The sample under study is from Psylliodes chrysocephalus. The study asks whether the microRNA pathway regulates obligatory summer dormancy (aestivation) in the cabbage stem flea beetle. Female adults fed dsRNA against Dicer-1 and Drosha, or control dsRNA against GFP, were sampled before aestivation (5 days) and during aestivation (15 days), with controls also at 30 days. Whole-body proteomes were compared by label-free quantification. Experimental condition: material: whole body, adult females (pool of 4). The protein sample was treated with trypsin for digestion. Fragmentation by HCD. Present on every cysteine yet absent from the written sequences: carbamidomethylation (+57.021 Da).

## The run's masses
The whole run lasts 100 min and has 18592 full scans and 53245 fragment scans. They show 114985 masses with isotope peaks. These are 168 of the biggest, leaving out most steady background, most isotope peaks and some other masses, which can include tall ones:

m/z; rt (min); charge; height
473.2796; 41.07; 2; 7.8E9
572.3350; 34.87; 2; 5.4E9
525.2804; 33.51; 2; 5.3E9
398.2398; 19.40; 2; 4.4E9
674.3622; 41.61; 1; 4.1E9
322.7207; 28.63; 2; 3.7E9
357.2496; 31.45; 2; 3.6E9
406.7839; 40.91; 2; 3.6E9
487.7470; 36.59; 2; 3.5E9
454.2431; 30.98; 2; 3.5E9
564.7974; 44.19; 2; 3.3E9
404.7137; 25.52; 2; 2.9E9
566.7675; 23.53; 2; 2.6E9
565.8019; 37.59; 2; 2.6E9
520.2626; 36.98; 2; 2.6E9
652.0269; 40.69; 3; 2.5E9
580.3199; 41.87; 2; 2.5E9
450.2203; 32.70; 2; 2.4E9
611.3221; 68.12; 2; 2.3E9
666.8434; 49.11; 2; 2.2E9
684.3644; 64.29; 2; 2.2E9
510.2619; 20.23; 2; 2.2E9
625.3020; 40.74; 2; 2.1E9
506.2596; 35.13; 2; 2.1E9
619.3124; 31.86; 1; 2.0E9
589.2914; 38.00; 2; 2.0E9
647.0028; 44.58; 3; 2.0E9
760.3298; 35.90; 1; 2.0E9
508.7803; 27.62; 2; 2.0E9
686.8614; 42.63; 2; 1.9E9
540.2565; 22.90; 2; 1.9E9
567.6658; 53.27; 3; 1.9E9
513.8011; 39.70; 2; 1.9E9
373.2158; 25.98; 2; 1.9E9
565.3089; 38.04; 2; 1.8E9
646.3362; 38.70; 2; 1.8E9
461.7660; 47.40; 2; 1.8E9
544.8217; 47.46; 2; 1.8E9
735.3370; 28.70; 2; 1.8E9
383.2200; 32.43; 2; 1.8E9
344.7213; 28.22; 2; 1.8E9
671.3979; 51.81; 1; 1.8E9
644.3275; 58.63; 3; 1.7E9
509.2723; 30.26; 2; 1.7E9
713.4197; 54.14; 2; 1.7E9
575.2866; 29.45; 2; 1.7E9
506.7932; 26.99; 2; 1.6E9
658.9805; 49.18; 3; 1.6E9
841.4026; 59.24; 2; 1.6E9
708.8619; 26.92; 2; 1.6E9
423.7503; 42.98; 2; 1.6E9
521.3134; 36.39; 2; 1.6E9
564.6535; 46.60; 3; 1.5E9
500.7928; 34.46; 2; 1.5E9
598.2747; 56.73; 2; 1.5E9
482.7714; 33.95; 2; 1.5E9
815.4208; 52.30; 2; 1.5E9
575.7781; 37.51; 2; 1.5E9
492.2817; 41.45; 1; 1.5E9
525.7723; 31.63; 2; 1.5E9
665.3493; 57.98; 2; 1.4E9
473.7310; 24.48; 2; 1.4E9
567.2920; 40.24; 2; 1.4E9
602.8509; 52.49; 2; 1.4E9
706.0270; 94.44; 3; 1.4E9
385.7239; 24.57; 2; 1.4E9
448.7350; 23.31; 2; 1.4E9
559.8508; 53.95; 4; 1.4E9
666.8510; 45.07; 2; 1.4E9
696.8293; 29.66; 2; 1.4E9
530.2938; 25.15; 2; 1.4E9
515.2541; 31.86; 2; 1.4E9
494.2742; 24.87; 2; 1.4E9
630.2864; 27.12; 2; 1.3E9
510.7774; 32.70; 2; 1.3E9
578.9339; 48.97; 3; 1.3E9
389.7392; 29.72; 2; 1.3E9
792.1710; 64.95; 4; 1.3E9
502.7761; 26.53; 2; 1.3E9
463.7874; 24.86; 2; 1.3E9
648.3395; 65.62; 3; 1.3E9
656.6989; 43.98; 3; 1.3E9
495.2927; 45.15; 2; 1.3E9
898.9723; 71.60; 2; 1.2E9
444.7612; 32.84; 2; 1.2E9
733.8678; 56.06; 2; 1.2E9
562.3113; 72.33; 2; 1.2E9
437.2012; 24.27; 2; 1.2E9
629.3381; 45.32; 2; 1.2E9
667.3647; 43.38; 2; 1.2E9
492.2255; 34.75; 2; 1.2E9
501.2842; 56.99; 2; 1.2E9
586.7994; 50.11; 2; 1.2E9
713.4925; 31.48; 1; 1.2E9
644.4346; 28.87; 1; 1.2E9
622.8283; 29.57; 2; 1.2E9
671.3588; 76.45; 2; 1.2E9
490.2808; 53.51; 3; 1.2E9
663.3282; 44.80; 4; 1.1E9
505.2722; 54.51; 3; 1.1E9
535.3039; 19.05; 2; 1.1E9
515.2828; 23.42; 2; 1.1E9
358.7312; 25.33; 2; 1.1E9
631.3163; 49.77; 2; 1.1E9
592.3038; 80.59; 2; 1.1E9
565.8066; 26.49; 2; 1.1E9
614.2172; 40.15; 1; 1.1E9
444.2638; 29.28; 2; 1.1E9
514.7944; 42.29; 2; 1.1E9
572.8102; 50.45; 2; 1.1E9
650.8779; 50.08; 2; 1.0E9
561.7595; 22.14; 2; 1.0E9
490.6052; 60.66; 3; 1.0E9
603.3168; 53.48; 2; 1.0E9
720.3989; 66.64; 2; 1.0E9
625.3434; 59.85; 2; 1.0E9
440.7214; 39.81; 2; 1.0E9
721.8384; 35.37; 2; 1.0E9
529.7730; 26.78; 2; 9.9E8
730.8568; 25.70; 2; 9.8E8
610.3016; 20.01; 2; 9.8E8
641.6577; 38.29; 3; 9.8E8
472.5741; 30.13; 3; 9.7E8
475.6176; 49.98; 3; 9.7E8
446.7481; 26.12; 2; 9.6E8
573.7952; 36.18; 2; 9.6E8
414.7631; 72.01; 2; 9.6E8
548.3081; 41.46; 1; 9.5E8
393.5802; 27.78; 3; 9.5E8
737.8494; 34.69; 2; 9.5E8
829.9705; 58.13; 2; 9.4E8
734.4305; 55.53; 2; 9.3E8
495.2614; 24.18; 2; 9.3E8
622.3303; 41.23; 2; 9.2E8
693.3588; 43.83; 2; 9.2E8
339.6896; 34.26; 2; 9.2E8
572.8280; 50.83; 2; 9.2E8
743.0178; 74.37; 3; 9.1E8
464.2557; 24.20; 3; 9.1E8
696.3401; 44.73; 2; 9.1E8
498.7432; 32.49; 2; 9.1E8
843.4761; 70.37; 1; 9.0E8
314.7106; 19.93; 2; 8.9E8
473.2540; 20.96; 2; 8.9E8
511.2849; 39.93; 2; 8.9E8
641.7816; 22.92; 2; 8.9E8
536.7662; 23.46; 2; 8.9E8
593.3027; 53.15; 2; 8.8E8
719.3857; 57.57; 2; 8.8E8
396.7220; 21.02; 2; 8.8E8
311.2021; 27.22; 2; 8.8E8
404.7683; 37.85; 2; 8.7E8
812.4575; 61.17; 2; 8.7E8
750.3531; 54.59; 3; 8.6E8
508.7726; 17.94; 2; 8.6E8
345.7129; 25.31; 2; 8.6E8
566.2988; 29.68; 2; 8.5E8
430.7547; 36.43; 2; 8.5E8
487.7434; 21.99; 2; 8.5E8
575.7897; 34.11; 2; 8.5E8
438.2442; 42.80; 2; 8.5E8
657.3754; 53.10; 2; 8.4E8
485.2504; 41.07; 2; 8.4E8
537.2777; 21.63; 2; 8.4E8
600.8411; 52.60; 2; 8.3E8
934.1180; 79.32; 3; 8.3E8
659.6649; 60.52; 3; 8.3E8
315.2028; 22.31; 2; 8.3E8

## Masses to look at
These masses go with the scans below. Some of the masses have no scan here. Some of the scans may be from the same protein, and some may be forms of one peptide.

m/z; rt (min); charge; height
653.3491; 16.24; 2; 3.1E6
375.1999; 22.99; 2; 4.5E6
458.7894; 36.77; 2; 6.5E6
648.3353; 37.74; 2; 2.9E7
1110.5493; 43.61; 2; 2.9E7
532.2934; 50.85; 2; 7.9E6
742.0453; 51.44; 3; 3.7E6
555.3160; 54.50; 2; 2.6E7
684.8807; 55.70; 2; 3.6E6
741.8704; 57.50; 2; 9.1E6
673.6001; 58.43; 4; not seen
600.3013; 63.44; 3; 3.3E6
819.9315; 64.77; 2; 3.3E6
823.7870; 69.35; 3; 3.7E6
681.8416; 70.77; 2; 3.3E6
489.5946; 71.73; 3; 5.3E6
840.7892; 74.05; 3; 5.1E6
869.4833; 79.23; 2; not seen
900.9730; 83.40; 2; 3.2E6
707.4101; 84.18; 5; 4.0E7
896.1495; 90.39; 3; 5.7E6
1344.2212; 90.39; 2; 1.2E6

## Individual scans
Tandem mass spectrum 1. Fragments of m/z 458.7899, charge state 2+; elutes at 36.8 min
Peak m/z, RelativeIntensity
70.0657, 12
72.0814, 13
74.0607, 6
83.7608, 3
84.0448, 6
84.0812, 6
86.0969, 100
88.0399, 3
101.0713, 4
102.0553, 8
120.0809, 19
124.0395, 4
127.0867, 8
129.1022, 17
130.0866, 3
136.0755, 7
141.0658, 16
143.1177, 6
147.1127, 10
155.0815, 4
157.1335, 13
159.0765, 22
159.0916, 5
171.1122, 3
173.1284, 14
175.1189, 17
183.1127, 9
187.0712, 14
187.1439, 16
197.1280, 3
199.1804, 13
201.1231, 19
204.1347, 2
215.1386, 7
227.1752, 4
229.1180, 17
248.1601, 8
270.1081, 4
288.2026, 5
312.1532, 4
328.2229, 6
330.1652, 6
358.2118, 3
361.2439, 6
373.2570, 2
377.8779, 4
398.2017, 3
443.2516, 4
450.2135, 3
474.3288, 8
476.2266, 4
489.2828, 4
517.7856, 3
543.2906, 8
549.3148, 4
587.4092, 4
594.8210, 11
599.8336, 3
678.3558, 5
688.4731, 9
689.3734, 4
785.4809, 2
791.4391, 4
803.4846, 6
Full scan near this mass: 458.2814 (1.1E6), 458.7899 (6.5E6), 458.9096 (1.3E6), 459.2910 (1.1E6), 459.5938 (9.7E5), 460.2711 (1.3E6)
Labelled peaks:
147.1127,y1+
248.1601,y2+
361.2439,y3+
474.3288,y4+
587.4092,y5+
803.4846,y7+
229.1180,b2+
330.1652,b3+
443.2516,b4+
129.1022,y1-H2O+
130.0866,y1-NH3+
785.4809,y7-H2O+
312.1532,b3-H2O+
201.1231,a2+
328.2229,int TIL
74.0607,T immonium
84.0812,K-NH3 immonium
86.0969,L/I immonium
88.0399,D immonium
Best match: LDTILITK
Confidence: high, 99%
From: Vacuolar protein sorting-associated protein (PSYICH_LOCUS2073, A0A9P0CGT8)

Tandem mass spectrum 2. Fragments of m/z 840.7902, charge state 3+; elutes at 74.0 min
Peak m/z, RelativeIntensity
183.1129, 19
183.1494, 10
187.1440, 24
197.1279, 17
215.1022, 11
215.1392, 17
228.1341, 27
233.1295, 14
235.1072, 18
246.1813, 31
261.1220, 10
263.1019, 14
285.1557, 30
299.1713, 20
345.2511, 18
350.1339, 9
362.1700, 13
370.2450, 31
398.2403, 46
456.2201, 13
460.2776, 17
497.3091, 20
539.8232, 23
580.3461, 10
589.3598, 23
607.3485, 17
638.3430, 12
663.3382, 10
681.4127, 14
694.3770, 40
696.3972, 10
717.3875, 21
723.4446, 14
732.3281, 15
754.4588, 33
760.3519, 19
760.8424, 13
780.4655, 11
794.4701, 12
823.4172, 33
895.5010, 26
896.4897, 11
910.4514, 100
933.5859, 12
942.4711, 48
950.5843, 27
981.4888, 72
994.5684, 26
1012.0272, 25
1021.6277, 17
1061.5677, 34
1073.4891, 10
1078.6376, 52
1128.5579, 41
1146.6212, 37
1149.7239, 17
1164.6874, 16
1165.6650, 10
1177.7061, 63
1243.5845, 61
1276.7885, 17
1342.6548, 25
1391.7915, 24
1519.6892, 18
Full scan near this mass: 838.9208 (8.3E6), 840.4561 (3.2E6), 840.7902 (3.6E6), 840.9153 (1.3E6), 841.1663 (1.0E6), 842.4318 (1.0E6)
Labelled peaks:
246.1813,y2+
345.2511,y3+
460.2776,y4+
607.3485,y5+
694.3770,y6+
823.4172,y7+
910.4514,y8+
981.4888,y9+
1128.5579,y10+
1243.5845,y11+
1342.6548,y12+
1012.0272,y19++
1061.5677,y20++
1146.6212,y22++
228.1341,b3+
285.1557,b4+
398.2403,b5+
497.3091,b6+
754.4588,b8+
950.5843,b10+
1078.6376,b12+
539.8232,b12++
1177.7061,b13+
589.3598,b13++
1391.7915,b15+
580.3461,b7-H2O+
370.2450,a5+
197.1279,int PV
215.1022,int VD
235.1072,int SF
263.1019,int DF
350.1339,int SFD
362.1700,int VDF
Best match: GAVGLVTRPVAGVVDFASESFDVVK with an M+1 precursor
Confidence: high, 99%
From: Vacuolar protein sorting-associated protein (PSYICH_LOCUS2073, A0A9P0CGT8)

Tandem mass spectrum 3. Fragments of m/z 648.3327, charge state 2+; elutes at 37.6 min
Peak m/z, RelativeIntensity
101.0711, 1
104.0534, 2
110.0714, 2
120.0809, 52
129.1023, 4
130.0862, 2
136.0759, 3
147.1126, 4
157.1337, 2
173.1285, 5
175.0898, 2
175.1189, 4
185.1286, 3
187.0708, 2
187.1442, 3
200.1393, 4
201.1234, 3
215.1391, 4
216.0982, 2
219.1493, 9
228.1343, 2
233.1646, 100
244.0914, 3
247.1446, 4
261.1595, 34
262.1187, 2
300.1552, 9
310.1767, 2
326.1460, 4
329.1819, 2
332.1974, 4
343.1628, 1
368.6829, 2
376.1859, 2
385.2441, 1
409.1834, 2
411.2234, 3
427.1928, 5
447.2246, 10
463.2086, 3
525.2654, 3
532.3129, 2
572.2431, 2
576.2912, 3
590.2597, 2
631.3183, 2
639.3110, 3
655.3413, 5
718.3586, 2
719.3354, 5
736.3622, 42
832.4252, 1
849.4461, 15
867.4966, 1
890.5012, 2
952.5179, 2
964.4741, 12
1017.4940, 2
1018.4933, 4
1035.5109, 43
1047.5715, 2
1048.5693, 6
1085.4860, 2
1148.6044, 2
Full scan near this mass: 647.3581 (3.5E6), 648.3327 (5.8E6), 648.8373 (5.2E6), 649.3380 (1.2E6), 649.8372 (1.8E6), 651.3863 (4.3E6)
Labelled peaks:
147.1126,y1+
310.1767,y2+
411.2234,y3+
525.2654,y4+
639.3110,y5+
736.3622,y6+
368.6829,y6++
849.4461,y7+
964.4741,y8+
1035.5109,y9+
1148.6044,y10+
261.1595,b2+
332.1974,b3+
447.2246,b4+
129.1023,y1-H2O+
130.0862,y1-NH3+
718.3586,y6-H2O+
719.3354,y6-NH3+
832.4252,y7-NH3+
1017.4940,y9-H2O+
1018.4933,y9-NH3+
233.1646,a2+
157.1337,int IA-CO
185.1286,int IA
187.0708,int AD
216.0982,int NT
300.1552,int IAD
326.1460,int PNN
427.1928,int PNNT
590.2597,int PNNTY
120.0809,F immonium
136.0759,Y immonium
Best match: FIADLPNNTYK
Confidence: high, 99%
From: MICOS complex subunit MIC13 (PSYICH_LOCUS7788, A0A9P0GE48)

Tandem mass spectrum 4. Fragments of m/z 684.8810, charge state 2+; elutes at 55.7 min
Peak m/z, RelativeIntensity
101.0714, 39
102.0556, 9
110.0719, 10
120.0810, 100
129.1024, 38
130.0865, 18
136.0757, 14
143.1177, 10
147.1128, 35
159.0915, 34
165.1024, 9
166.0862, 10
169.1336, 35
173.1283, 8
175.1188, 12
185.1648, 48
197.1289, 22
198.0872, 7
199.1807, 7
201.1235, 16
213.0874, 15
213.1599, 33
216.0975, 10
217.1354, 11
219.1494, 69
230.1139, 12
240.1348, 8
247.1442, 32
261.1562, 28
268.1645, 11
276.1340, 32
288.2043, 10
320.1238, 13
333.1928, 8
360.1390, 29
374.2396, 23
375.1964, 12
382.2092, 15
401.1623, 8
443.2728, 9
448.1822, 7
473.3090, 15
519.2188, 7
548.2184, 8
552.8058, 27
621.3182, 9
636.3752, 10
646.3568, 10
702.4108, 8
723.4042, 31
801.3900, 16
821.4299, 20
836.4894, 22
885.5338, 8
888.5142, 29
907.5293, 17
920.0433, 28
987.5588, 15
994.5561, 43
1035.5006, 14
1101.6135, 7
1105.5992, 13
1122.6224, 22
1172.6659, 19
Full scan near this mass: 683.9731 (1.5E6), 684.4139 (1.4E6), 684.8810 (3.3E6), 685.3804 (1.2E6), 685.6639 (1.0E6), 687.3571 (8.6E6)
Labelled peaks:
147.1128,y1+
261.1562,y2+
374.2396,y3+
473.3090,y4+
636.3752,y5+
723.4042,y6+
836.4894,y7+
907.5293,y8+
994.5561,y9+
1122.6224,y10+
247.1442,b2+
646.3568,b6+
129.1024,y1-H2O+
130.0865,y1-NH3+
1105.5992,y10-NH3+
552.8058,y10-H2O++
219.1494,a2+
173.1283,int LS-CO
185.1648,int VL-CO
198.0872,int QS-H2O
201.1235,int LS
213.1599,int VL
216.0975,int QS
276.1340,int FQ
101.0714,Q immonium
120.0810,F immonium
136.0757,Y immonium
Best match: VFQSALSYVLNK
Confidence: high, 99%
From: Vacuolar protein sorting-associated protein (PSYICH_LOCUS2073, A0A9P0CGT8)

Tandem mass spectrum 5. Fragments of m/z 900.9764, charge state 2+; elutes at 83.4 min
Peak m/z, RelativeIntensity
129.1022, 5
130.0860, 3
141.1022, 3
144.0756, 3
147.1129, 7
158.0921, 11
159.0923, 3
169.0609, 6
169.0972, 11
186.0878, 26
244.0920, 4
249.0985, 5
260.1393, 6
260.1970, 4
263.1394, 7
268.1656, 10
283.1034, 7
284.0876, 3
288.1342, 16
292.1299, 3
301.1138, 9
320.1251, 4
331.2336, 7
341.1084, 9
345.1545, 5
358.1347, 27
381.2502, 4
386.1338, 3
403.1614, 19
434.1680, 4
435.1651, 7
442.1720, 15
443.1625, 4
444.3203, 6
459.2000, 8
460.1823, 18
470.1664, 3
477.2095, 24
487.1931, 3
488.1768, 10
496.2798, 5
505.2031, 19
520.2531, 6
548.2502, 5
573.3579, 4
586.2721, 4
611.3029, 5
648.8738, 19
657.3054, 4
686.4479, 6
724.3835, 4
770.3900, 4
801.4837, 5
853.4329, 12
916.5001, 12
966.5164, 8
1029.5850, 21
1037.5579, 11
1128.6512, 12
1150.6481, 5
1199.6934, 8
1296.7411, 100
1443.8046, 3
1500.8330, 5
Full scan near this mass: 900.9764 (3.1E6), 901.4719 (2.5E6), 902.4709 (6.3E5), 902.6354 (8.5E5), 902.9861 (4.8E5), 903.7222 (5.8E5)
Labelled peaks:
147.1129,y1+
260.1970,y2+
331.2336,y3+
444.3203,y4+
573.3579,y5+
686.4479,y6+
916.5001,y8+
1029.5850,y9+
1128.6512,y10+
1199.6934,y11+
1296.7411,y12+
648.8738,y12++
1443.8046,y13+
1500.8330,y14+
186.0878,b2+
301.1138,b3+
358.1347,b4+
505.2031,b5+
129.1022,y1-H2O+
130.0860,y1-NH3+
169.0609,b2-NH3+
283.1034,b3-H2O+
284.0876,b3-NH3+
341.1084,b4-NH3+
487.1931,b5-H2O+
488.1768,b5-NH3+
158.0921,a2+
477.2095,a5+
141.1022,int PA-CO
169.0972,int PA
244.0920,int ADG
268.1656,int PAV
320.1251,int DGF
381.2502,int PAVI
496.2798,int PAVID
611.3029,int PAVIDD
Best match: NADGFPAVIDDLEIALK
Confidence: high, 99%
From: Vacuolar protein sorting-associated protein (PSYICH_LOCUS2073, A0A9P0CGT8)

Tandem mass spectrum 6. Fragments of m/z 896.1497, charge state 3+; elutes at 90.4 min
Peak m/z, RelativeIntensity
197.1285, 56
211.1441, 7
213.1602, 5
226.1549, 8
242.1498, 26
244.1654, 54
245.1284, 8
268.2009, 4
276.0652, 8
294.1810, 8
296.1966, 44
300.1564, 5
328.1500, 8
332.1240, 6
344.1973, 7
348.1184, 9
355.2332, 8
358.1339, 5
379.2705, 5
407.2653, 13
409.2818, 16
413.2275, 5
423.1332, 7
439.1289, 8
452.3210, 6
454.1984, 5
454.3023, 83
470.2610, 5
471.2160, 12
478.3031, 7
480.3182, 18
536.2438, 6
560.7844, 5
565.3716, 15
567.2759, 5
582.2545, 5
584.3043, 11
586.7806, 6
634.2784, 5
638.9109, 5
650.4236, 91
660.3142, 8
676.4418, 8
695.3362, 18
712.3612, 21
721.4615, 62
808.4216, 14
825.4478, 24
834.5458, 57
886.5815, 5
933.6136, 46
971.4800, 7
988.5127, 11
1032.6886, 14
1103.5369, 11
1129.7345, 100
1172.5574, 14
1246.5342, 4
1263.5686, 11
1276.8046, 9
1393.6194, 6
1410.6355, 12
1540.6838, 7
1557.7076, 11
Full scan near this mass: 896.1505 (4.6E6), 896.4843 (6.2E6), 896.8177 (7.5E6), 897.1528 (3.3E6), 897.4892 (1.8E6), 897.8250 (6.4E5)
Labelled peaks:
244.1654,y2+
454.3023,y4+
650.4236,y6+
721.4615,y7+
834.5458,y8+
933.6136,y9+
1032.6886,y10+
1129.7345,y11+
565.3716,y11++
1276.8046,y12+
638.9109,y12++
242.1498,b2+
355.2332,b3+
470.2610,b4+
584.3043,b5+
712.3612,b6+
825.4478,b7+
988.5127,b8+
1103.5369,b9+
1263.5686,b10+
1410.6355,b11+
1557.7076,b12+
226.1549,y2-H2O+
567.2759,b5-NH3+
695.3362,b6-NH3+
808.4216,b7-NH3+
971.4800,b8-NH3+
1246.5342,b10-NH3+
1393.6194,b11-NH3+
1540.6838,b12-NH3+
197.1285,int PV
211.1441,int PL
213.1602,int VL
245.1284,int FP
276.0652,int DC
294.1810,int PVP
296.1966,int PVV
344.1973,int FPV
358.1339,int DNQ
407.2653,int PVPL
409.2818,int PVVL
423.1332,int DCF
439.1289,int YDC
480.3182,int PVVLA
Best match: LQIDNQLYDCFFPVVLAPVPLPK
Confidence: high, 99%
From: Vacuolar protein sorting-associated protein (PSYICH_LOCUS2073, A0A9P0CGT8)

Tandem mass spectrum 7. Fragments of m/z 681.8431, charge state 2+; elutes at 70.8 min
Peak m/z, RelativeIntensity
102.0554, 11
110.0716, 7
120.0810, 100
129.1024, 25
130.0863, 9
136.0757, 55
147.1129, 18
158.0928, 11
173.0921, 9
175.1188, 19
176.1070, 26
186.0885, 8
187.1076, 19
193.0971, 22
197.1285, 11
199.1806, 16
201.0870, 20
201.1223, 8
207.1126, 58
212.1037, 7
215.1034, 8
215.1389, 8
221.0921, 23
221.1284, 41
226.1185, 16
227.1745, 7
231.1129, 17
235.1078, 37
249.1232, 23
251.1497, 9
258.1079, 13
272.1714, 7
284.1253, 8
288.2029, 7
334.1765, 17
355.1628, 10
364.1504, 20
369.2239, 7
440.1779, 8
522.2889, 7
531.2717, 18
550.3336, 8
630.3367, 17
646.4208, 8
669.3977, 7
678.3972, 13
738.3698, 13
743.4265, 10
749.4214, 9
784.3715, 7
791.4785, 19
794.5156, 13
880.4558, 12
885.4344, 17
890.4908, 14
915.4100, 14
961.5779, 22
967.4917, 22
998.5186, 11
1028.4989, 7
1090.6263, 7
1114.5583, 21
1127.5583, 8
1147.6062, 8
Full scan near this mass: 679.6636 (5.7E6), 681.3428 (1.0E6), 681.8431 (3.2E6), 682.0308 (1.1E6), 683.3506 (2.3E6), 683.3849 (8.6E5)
Labelled peaks:
147.1129,y1+
749.4214,y6+
880.4558,y7+
967.4917,y8+
1114.5583,y9+
249.1232,b2+
129.1024,y1-H2O+
130.0863,y1-NH3+
231.1129,b2-H2O+
221.1284,a2+
120.0810,F immonium
Best match: FTFSMDQFIVK
Confidence: high, 99%
From: Vacuolar protein sorting-associated protein (PSYICH_LOCUS2073, A0A9P0CGT8)

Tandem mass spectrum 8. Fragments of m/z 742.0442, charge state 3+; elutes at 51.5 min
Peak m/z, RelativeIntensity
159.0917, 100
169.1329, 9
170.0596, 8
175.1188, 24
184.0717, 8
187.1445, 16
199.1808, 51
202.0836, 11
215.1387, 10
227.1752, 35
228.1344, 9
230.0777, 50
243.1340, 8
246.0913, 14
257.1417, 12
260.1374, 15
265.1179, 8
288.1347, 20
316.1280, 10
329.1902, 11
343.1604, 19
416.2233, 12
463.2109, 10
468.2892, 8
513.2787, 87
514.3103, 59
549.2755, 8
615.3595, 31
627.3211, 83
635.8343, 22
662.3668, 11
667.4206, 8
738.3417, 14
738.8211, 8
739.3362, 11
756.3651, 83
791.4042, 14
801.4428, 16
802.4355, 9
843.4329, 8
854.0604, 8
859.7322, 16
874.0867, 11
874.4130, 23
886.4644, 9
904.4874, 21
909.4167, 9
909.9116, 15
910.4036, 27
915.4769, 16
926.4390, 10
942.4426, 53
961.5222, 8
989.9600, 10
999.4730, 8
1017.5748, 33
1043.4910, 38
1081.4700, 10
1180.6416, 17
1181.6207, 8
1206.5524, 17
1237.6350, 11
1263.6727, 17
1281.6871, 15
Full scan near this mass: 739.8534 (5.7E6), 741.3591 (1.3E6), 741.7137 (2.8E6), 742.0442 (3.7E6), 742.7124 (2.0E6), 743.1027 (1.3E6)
Labelled peaks:
175.1188,y1+
329.1902,y3+
416.2233,y4+
513.2787,y5+
257.1417,y5++
627.3211,y6+
756.3651,y7+
942.4426,y8+
1043.4910,y9+
1206.5524,y10+
227.1752,b2+
791.4042,b7+
904.4874,b8+
1017.5748,b9+
1180.6416,b10+
1281.6871,b11+
739.3362,y7-NH3+
463.2109,y8-NH3++
1263.6727,b11-H2O+
199.1808,a2+
215.1387,int LE-CO
243.1340,int LE
260.1374,int TW-CO
265.1179,int YT
288.1347,int TW
316.1280,int WE
549.2755,int PNHSI
159.0917,W immonium
Best match: LLEPNHSILYTWENPSGPR with an M+1 precursor
Confidence: high, 99%
From: Vacuolar protein sorting-associated protein (PSYICH_LOCUS2073, A0A9P0CGT8)

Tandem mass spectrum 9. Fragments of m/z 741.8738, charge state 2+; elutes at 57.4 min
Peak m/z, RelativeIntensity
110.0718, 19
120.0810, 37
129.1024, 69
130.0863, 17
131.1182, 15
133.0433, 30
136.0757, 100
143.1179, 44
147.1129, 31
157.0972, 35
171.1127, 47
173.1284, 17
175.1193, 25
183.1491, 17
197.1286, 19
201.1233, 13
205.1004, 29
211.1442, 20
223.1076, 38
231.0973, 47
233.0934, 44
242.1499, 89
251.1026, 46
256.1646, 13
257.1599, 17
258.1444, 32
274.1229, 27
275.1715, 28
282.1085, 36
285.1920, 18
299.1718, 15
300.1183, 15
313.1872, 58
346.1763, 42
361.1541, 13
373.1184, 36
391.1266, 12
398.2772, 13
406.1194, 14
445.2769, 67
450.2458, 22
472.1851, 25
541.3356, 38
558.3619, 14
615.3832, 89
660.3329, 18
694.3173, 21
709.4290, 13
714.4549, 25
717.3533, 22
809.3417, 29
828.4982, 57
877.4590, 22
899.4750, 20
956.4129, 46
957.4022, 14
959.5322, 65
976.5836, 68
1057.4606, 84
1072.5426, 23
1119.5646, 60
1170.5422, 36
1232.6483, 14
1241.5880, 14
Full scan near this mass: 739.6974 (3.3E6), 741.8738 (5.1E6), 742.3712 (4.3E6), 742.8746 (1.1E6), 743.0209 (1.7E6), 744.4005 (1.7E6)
Labelled peaks:
175.1193,y1+
450.2458,y3+
694.3173,y5+
809.3417,y6+
956.4129,y7+
1057.4606,y8+
1170.5422,y9+
1241.5880,y10+
171.1127,b2+
242.1499,b3+
313.1872,b4+
143.1179,a2+
285.1920,a4+
256.1646,int IAA
120.0810,F immonium
Best match: GIAALTFDEDFQR
Confidence: fairly high, 90%
From: Vacuolar protein sorting-associated protein (PSYICH_LOCUS2073, A0A9P0CGT8)

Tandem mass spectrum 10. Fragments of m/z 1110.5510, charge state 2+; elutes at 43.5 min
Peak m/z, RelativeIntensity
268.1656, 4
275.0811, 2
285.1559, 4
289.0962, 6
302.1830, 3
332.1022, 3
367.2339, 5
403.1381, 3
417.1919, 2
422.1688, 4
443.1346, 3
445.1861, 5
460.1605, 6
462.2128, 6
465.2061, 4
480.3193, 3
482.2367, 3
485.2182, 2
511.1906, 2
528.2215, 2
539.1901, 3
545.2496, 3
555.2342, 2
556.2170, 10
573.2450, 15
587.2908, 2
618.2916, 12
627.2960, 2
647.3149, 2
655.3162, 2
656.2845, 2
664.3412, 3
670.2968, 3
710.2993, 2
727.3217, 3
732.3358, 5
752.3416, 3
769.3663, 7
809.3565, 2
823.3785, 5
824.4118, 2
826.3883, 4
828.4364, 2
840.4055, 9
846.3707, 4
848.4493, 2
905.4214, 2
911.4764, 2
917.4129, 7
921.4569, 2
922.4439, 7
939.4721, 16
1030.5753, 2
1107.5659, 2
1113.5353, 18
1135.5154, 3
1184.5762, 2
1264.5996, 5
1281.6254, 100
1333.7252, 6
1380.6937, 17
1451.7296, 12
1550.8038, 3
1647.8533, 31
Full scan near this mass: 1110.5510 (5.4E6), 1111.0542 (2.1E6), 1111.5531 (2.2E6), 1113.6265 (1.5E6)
Labelled peaks:
422.1688,y3+
618.2916,y5+
732.3358,y6+
846.3707,y7+
917.4129,y8+
1113.5353,y10+
1184.5762,y11+
1281.6254,y12+
1380.6937,y13+
1451.7296,y14+
1550.8038,y15+
1647.8533,y16+
285.1559,b3+
445.1861,b4+
573.2450,b5+
670.2968,b6+
769.3663,b7+
840.4055,b8+
939.4721,b9+
1107.5659,b11+
1264.5996,y12-NH3+
555.2342,b5-H2O+
556.2170,b5-NH3+
752.3416,b7-NH3+
823.3785,b8-NH3+
921.4569,b9-H2O+
922.4439,b9-NH3+
417.1919,a4+
545.2496,a5+
911.4764,a9+
268.1656,int PVA
275.0811,int NC
289.0962,int CQ
332.1022,int GNC
367.2339,int PVAV
403.1381,int NCQ
460.1605,int GNCQ
485.2182,int CQPV
Best match: IGNCQPVAVPAPVANNPVCDK
Confidence: medium, 75%

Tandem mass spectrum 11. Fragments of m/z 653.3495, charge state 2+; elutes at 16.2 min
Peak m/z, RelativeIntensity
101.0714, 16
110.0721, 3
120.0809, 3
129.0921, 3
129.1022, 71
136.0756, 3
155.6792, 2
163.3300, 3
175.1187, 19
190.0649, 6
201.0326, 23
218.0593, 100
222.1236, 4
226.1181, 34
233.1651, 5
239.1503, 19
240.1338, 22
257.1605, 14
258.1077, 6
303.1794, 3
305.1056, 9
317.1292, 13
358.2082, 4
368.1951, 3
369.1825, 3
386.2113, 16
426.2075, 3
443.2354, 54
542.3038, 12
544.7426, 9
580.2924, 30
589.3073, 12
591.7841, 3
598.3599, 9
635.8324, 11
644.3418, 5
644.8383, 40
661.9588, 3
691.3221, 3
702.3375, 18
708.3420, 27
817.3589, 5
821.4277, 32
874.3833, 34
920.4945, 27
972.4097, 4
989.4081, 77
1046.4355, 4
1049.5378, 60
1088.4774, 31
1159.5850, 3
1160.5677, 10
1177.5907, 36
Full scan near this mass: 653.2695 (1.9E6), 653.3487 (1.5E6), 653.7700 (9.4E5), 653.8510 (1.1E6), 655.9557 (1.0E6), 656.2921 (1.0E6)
Labelled peaks:
175.1187,y1+
303.1794,y2+
708.3420,y5+
821.4277,y6+
920.4945,y7+
1049.5378,y8+
1177.5907,y9+
589.3073,y9++
257.1605,b2+
598.3599,b5+
691.3221,y5-NH3+
1159.5850,y9-H2O+
1160.5677,y9-NH3+
239.1503,b2-H2O+
240.1338,b2-NH3+
368.1951,b3-H2O+
358.2082,a3+
644.3418,p-H2O++
644.8383,p-NH3++
101.0714,Q immonium
136.0756,Y immonium
Best match: KQEVLQNYQR
Confidence: high, 99%
From: Ribosomal protein L19 (PSYICH_LOCUS12467, A0A9P0GKA8)

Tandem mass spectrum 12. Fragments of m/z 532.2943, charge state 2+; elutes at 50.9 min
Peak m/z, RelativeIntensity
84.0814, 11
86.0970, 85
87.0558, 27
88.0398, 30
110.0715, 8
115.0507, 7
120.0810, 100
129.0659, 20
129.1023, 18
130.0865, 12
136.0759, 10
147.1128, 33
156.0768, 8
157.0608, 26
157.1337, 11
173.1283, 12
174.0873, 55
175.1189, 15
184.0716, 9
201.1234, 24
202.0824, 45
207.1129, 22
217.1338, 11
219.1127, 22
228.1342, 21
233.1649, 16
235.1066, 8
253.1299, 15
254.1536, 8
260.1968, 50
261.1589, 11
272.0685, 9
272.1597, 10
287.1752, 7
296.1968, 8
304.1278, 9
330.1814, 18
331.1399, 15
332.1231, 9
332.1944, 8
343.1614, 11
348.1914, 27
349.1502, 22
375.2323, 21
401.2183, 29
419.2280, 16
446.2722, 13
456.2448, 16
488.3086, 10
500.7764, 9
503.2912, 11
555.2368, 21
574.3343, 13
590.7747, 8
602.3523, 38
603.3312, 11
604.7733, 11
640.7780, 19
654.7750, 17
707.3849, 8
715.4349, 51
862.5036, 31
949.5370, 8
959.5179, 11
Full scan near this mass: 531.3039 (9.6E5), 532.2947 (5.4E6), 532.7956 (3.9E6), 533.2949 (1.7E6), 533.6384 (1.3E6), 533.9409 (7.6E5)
Labelled peaks:
147.1128,y1+
260.1968,y2+
488.3086,y4+
602.3523,y5+
715.4349,y6+
862.5036,y7+
949.5370,y8+
202.0824,b2+
349.1502,b3+
129.1023,y1-H2O+
130.0865,y1-NH3+
184.0716,b2-H2O+
331.1399,b3-H2O+
332.1231,b3-NH3+
87.0558,a1+
174.0873,a2+
207.1129,int SF-CO
228.1342,int LN
233.1649,int FL-CO
235.1066,int SF
261.1589,int FL
330.1814,int SFL-H2O
343.1614,int NLD
348.1914,int SFL
456.2448,int LNLD
84.0814,K-NH3 immonium
86.0970,L/I immonium
88.0398,D immonium
120.0810,F immonium
Best match: NSFLNLDIK
Confidence: high, 99%
From: Vacuolar protein sorting-associated protein (PSYICH_LOCUS2073, A0A9P0CGT8)

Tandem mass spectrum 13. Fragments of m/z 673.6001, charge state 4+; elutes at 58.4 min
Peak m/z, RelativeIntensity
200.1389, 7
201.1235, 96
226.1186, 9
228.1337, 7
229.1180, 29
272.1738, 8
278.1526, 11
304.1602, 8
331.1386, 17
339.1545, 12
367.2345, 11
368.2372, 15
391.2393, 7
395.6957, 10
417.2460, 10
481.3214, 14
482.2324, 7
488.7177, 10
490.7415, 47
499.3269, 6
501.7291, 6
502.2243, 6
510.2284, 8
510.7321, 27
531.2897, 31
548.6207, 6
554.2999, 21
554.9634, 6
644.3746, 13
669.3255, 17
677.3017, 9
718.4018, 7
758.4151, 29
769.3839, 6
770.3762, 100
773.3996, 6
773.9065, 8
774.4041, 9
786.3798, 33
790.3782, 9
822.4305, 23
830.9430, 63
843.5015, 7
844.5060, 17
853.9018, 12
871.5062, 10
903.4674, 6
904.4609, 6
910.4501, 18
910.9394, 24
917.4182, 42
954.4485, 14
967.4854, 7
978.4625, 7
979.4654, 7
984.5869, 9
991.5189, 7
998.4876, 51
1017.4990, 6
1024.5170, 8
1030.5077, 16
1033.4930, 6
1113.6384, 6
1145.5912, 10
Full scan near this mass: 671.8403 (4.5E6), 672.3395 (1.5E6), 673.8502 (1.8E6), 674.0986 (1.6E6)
Labelled peaks:
304.1602,y2+
417.2460,y3+
531.2897,y4+
644.3746,y5+
758.4151,y6+
871.5062,y7+
984.5869,y8+
1113.6384,y9+
830.9430,y14++
554.2999,y14+++
773.3996,y19+++
510.2284,b5+
786.3798,b7+
917.4182,b8+
1030.5077,b9+
853.9018,b15++
910.4501,b16++
773.9065,y13-NH3++
822.4305,y14-NH3++
677.3017,int PQANHE
774.4041,y13-NH3++ M+1
Best match: ADSVHYLMLPQANHELINLNIER with an M+1 precursor
Confidence: high, 99%
From: Isoleucine--tRNA ligase, cytoplasmic (PSYICH_LOCUS5470, A0A9P0CJN0)

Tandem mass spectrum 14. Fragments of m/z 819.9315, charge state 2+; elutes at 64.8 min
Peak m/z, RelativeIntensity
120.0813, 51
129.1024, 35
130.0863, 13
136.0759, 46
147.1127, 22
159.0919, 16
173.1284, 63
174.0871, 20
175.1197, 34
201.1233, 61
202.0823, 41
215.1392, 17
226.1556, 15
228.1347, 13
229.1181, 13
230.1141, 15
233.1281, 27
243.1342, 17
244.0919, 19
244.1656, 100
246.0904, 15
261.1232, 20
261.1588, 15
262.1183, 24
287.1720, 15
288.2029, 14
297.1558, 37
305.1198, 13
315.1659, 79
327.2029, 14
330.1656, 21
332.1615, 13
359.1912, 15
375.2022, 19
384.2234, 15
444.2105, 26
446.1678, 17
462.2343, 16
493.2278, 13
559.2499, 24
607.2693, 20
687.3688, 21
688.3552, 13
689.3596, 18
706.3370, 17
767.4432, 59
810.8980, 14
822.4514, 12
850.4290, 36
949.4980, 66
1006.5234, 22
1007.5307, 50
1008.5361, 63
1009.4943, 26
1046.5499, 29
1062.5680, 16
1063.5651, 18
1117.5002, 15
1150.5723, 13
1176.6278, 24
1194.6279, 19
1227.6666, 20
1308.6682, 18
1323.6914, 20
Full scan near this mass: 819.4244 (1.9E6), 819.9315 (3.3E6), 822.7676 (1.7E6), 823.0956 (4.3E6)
Labelled peaks:
147.1127,y1+
244.1656,y2+
359.1912,y3+
687.3688,y6+
850.4290,y7+
949.4980,y8+
1176.6278,y10+
1323.6914,y11+
202.0823,b2+
315.1659,b3+
462.2343,b4+
689.3596,b6+
129.1024,y1-H2O+
130.0863,y1-NH3+
226.1556,y2-H2O+
297.1558,b3-H2O+
559.2499,b5-NH3+
174.0871,a2+
287.1720,a3+
173.1284,int SL-CO
201.1233,int SL
228.1347,int NI
230.1141,int TQ
261.1588,int LF
262.1183,int FN
327.2029,int NIV
375.2022,int LFN
444.2105,int TQVD
120.0813,F immonium
136.0759,Y immonium
Best match: NSLFNIVYTQVDPK with an M+1 precursor
Confidence: high, 99%
From: Vacuolar protein sorting-associated protein (PSYICH_LOCUS2073, A0A9P0CGT8)

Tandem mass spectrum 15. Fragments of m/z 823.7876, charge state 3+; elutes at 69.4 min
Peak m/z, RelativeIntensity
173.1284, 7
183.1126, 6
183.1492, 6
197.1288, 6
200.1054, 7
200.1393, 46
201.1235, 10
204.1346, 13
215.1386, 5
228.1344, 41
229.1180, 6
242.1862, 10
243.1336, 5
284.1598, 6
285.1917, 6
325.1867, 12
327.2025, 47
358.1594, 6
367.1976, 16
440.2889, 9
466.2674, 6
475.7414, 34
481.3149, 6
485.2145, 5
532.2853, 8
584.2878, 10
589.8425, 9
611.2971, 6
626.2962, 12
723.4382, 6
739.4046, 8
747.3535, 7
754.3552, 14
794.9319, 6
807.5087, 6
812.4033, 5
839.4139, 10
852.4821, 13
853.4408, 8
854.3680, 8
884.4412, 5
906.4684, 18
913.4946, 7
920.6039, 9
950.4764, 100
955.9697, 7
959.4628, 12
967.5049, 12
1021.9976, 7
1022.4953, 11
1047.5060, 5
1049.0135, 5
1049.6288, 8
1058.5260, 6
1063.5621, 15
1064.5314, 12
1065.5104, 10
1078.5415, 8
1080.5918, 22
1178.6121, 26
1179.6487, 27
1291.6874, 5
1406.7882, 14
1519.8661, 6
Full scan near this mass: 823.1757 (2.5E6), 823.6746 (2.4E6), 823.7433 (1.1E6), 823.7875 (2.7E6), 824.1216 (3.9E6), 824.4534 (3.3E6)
Labelled peaks:
204.1346,y2+
367.1976,y3+
466.2674,y4+
626.2962,y5+
754.3552,y6+
950.4764,y8+
475.7414,y8++
1063.5621,y9+
532.2853,y9++
228.1344,b2+
327.2025,b3+
440.2889,b4+
807.5087,b8+
1049.6288,b10+
589.8425,b11++
1406.7882,b13+
1519.8661,b14+
200.1393,a2+
197.1288,int PV
201.1235,int LD-CO
215.1386,int LE-CO
229.1180,int LD
242.1862,int IK
243.1336,int LE
325.1867,int PVQ
358.1594,int ELD
485.2145,int PVQC
584.2878,int PVQCV
747.3535,int PVQCVY
Best match: NLVIKPAALEELDLPVQCVYGK
Confidence: high, 99%
From: Vacuolar protein sorting-associated protein (PSYICH_LOCUS2073, A0A9P0CGT8)

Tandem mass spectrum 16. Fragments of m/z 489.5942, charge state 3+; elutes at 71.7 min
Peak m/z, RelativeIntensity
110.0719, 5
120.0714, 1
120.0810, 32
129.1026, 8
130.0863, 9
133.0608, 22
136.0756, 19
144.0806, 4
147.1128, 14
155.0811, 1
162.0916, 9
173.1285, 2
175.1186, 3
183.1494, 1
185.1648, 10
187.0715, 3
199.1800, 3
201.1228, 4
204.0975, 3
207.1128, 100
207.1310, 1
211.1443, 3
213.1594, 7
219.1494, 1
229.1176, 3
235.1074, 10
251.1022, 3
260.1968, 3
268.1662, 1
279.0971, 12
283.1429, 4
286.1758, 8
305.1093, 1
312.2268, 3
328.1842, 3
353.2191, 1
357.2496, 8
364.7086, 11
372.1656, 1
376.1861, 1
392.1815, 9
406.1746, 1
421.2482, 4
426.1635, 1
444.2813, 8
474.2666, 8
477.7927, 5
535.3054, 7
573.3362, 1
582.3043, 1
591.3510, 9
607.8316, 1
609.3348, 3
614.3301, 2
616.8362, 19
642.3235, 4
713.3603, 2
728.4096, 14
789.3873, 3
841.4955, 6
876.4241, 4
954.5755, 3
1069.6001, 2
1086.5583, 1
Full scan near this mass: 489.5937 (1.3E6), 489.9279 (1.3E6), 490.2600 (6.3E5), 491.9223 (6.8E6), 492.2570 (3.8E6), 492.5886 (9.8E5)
Labelled peaks:
147.1128,y1+
260.1968,y2+
357.2496,y3+
444.2813,y4+
591.3510,y5+
728.4096,y6+
364.7086,y6++
841.4955,y7+
421.2482,y7++
954.5755,y8+
477.7927,y8++
1069.6001,y9+
535.3054,y9++
616.8362,y10++
235.1074,b2+
876.4241,b7+
129.1026,y1-H2O+
130.0863,y1-NH3+
573.3362,y5-H2O+
607.8316,y10-H2O++
207.1128,a2+
183.1494,int PL-CO
201.1228,int DL-CO
211.1443,int PL
229.1176,int DL
251.1022,int YD-CO
279.0971,int YD
372.1656,int HFS
392.1815,int YDL
426.1635,int FYD
110.0719,H immonium
120.0810,F immonium
136.0756,Y immonium
Best match: SFYDLLHFSPLK
Confidence: high, 99%
From: Vacuolar protein sorting-associated protein (PSYICH_LOCUS2073, A0A9P0CGT8)

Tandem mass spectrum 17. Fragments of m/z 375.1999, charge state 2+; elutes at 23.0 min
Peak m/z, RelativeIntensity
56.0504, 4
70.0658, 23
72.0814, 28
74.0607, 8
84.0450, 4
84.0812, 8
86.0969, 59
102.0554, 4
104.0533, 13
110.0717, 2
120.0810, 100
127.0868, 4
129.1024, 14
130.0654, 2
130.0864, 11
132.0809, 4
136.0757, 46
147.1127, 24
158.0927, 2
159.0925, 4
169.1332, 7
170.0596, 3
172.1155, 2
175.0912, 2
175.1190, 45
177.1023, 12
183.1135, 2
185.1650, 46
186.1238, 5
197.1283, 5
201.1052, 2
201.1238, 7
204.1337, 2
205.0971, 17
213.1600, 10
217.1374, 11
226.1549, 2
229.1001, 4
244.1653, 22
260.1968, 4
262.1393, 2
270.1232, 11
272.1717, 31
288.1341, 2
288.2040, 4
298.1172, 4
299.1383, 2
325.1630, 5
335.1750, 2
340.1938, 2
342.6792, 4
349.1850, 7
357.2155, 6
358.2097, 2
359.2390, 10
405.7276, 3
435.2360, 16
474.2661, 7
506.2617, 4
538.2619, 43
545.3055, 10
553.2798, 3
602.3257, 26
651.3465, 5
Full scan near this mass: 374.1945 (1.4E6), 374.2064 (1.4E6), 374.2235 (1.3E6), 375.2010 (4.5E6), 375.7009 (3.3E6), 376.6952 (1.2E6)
Labelled peaks:
175.1190,y1+
288.2040,y2+
359.2390,y3+
474.2661,y4+
545.3055,y5+
602.3257,y6+
205.0971,b2+
158.0927,y1-NH3+
177.1023,a2+
86.0969,L/I immonium
120.0810,F immonium
Best match: FGADALR
Confidence: high, 99%
From: Isoleucine--tRNA ligase, cytoplasmic (PSYICH_LOCUS5470, A0A9P0CJN0)

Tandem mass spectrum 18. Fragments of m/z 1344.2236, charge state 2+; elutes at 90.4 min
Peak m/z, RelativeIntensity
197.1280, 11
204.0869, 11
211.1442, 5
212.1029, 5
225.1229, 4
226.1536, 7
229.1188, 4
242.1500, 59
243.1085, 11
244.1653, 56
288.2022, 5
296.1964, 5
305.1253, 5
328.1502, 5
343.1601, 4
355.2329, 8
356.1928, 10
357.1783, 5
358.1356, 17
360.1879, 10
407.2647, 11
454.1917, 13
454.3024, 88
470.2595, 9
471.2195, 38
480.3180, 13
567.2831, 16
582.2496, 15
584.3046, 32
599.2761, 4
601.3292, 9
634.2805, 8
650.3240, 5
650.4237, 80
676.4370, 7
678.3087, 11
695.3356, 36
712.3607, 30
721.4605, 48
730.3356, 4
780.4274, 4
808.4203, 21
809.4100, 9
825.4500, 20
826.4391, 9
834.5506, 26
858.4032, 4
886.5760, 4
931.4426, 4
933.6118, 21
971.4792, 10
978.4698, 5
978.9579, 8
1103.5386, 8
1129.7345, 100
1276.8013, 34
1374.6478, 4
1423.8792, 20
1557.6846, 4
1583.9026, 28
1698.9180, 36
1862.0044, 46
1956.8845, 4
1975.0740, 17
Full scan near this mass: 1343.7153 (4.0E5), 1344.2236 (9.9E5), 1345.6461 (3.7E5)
Labelled peaks:
244.1653,y2+
454.3024,y4+
650.4237,y6+
721.4605,y7+
834.5506,y8+
933.6118,y9+
1129.7345,y11+
1276.8013,y12+
1423.8792,y13+
1583.9026,y14+
1698.9180,y15+
1862.0044,y16+
1975.0740,y17+
242.1500,b2+
355.2329,b3+
470.2595,b4+
584.3046,b5+
712.3607,b6+
825.4500,b7+
1103.5386,b9+
226.1536,y2-H2O+
225.1229,b2-NH3+
567.2831,b5-NH3+
695.3356,b6-NH3+
808.4203,b7-NH3+
971.4792,b8-NH3+
197.1280,int PV
211.1442,int PL
229.1188,int ID
243.1085,int NQ
296.1964,int PVV
343.1601,int IDN
356.1928,int NQL
357.1783,int QID
358.1356,int DNQ
407.2647,int PVPL
471.2195,int QIDN
480.3180,int PVVLA
Best match: LQIDNQLYDCFFPVVLAPVPLPK with an M+1 precursor
Confidence: high, 99%
From: Vacuolar protein sorting-associated protein (PSYICH_LOCUS2073, A0A9P0CGT8)

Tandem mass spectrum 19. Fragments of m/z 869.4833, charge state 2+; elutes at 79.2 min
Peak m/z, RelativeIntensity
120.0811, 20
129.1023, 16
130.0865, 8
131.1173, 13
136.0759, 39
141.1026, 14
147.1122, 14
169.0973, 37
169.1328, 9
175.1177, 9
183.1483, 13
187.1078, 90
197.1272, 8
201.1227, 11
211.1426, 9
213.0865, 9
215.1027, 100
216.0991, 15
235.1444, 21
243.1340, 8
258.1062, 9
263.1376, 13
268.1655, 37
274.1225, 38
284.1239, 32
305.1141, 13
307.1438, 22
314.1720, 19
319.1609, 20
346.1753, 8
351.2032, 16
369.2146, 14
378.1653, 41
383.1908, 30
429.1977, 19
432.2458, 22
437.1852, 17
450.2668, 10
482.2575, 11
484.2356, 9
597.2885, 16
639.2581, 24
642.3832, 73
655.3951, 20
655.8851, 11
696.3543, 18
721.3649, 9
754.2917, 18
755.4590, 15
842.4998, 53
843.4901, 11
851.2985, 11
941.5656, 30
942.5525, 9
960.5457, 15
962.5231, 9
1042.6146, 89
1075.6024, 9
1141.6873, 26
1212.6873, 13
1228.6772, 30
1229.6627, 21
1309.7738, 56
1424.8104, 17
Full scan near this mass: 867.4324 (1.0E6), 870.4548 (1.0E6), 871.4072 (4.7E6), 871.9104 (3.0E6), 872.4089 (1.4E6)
Labelled peaks:
147.1122,y1+
319.1609,y3+
432.2458,y4+
642.3832,y6+
755.4590,y7+
842.4998,y8+
941.5656,y9+
1042.6146,y10+
1141.6873,y11+
1309.7738,y13+
655.3951,y13++
1424.8104,y14+
215.1027,b2+
314.1720,b3+
429.1977,b4+
597.2885,b6+
696.3543,b7+
129.1023,y1-H2O+
130.0865,y1-NH3+
187.1078,a2+
141.1026,int PA-CO
169.0973,int PA
183.1483,int LP-CO
201.1227,int VT
211.1426,int LP
213.0865,int DP
268.1655,int PAV
284.1239,int DPA
369.2146,int PAVT
383.1908,int VDPA
Best match: DVVDPAVTVSLPIIGDK
Confidence: high, 99%
From: Isoleucine--tRNA ligase, cytoplasmic (PSYICH_LOCUS5470, A0A9P0CJN0)

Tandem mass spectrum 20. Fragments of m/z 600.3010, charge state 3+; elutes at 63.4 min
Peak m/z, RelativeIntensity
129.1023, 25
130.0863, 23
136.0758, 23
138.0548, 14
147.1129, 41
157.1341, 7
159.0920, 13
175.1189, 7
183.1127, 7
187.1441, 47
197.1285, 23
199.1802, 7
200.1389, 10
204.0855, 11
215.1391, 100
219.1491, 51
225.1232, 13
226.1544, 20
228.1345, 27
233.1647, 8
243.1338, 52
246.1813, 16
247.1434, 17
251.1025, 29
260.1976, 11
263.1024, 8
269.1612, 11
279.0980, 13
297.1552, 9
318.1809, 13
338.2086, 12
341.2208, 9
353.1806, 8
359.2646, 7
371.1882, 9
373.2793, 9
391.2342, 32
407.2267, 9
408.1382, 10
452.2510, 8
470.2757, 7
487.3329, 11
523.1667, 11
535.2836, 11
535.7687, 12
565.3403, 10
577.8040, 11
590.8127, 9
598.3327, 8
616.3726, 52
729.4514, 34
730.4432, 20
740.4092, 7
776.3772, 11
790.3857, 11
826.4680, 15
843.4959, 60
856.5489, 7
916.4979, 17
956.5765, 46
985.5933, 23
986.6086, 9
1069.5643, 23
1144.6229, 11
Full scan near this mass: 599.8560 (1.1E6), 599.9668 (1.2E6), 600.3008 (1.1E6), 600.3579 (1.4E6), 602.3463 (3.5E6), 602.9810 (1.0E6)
Labelled peaks:
147.1129,y1+
391.2342,y3+
616.3726,y5+
916.4979,y7+
1144.6229,y9+
776.3772,y12++
247.1434,b2+
129.1023,y1-H2O+
130.0863,y1-NH3+
219.1491,a2+
408.1382,int DYE
470.2757,int PKPF
523.1667,int DYED
136.0758,Y immonium
159.0920,W immonium
Best match: VFDYEDLWNPKPFK with an M+1 precursor
Confidence: fairly high, 85%
From: Vacuolar protein sorting-associated protein (PSYICH_LOCUS2073, A0A9P0CGT8)

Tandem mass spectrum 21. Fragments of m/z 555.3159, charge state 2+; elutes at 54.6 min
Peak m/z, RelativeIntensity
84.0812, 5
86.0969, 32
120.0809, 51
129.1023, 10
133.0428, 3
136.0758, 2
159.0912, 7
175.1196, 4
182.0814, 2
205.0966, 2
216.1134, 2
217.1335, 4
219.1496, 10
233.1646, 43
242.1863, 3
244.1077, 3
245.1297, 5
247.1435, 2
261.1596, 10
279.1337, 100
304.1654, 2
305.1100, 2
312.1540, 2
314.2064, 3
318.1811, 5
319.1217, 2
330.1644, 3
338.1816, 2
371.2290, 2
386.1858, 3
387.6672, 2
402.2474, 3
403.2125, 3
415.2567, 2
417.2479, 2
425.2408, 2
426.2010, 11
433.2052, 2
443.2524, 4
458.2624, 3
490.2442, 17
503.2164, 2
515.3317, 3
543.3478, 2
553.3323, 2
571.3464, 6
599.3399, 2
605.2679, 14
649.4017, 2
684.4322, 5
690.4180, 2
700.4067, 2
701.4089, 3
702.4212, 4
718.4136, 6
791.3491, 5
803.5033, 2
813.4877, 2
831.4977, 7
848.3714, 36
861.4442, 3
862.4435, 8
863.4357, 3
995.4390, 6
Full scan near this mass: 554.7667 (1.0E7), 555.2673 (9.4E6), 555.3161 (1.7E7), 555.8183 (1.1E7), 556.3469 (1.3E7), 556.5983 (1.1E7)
Labelled peaks: no ion series assigned
Best match: unassigned

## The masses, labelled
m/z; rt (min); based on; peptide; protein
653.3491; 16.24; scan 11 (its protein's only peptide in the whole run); KQEVLQNYQR; Ribosomal protein L19 (A0A9P0GKA8) (rests on one peptide)
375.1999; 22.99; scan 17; FGADALR; Isoleucine--tRNA ligase, cytoplasmic (A0A9P0CJN0)
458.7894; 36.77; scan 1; LDTILITK; Vacuolar protein sorting-associated protein (A0A9P0CGT8)
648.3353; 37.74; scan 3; FIADLPNNTYK; MICOS complex subunit MIC13 (A0A9P0GE48)
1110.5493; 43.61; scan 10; IGNCQPVAVPAPVANNPVCDK (uncertain); -
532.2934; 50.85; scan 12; NSFLNLDIK; Vacuolar protein sorting-associated protein (A0A9P0CGT8)
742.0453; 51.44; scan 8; LLEPNHSILYTWENPSGPR with an M+1 precursor; Vacuolar protein sorting-associated protein (A0A9P0CGT8)
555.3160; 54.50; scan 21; unknown; -
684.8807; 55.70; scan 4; VFQSALSYVLNK; Vacuolar protein sorting-associated protein (A0A9P0CGT8)
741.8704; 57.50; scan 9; GIAALTFDEDFQR; Vacuolar protein sorting-associated protein (A0A9P0CGT8)
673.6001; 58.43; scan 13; ADSVHYLMLPQANHELINLNIER with an M+1 precursor; Isoleucine--tRNA ligase, cytoplasmic (A0A9P0CJN0)
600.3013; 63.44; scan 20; VFDYEDLWNPKPFK with an M+1 precursor; Vacuolar protein sorting-associated protein (A0A9P0CGT8)
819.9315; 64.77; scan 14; NSLFNIVYTQVDPK with an M+1 precursor; Vacuolar protein sorting-associated protein (A0A9P0CGT8)
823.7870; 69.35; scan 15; NLVIKPAALEELDLPVQCVYGK; Vacuolar protein sorting-associated protein (A0A9P0CGT8)
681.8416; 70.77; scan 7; FTFSMDQFIVK; Vacuolar protein sorting-associated protein (A0A9P0CGT8)
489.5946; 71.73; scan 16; SFYDLLHFSPLK; Vacuolar protein sorting-associated protein (A0A9P0CGT8)
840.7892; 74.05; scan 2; GAVGLVTRPVAGVVDFASESFDVVK with an M+1 precursor; Vacuolar protein sorting-associated protein (A0A9P0CGT8)
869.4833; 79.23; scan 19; DVVDPAVTVSLPIIGDK; Isoleucine--tRNA ligase, cytoplasmic (A0A9P0CJN0)
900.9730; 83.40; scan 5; NADGFPAVIDDLEIALK; Vacuolar protein sorting-associated protein (A0A9P0CGT8)
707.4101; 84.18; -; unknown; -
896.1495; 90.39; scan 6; LQIDNQLYDCFFPVVLAPVPLPK; Vacuolar protein sorting-associated protein (A0A9P0CGT8)
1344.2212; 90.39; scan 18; LQIDNQLYDCFFPVVLAPVPLPK with an M+1 precursor; Vacuolar protein sorting-associated protein (A0A9P0CGT8)

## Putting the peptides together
- Scans 1, 2, 4, 5, 6, 7, 8, 9, 12, 14, 15, 16, 18 and 20: 13 peptides of Vacuolar protein sorting-associated protein (PSYICH_LOCUS2073, A0A9P0CGT8). These scans cover residues 2-13, 40-61, 945-958, 1083-1090, 1240-1265, 1397-1407, 1694-1707, 2495-2513, 2708-2730, 2823-2834, 2984-2996 and 3054-3078 of its 3226 residues.
- Scans 13, 17 and 19: 3 peptides of Isoleucine--tRNA ligase, cytoplasmic (PSYICH_LOCUS5470, A0A9P0CJN0). These scans cover residues 207-223, 625-631 and 798-820 of its 1206 residues.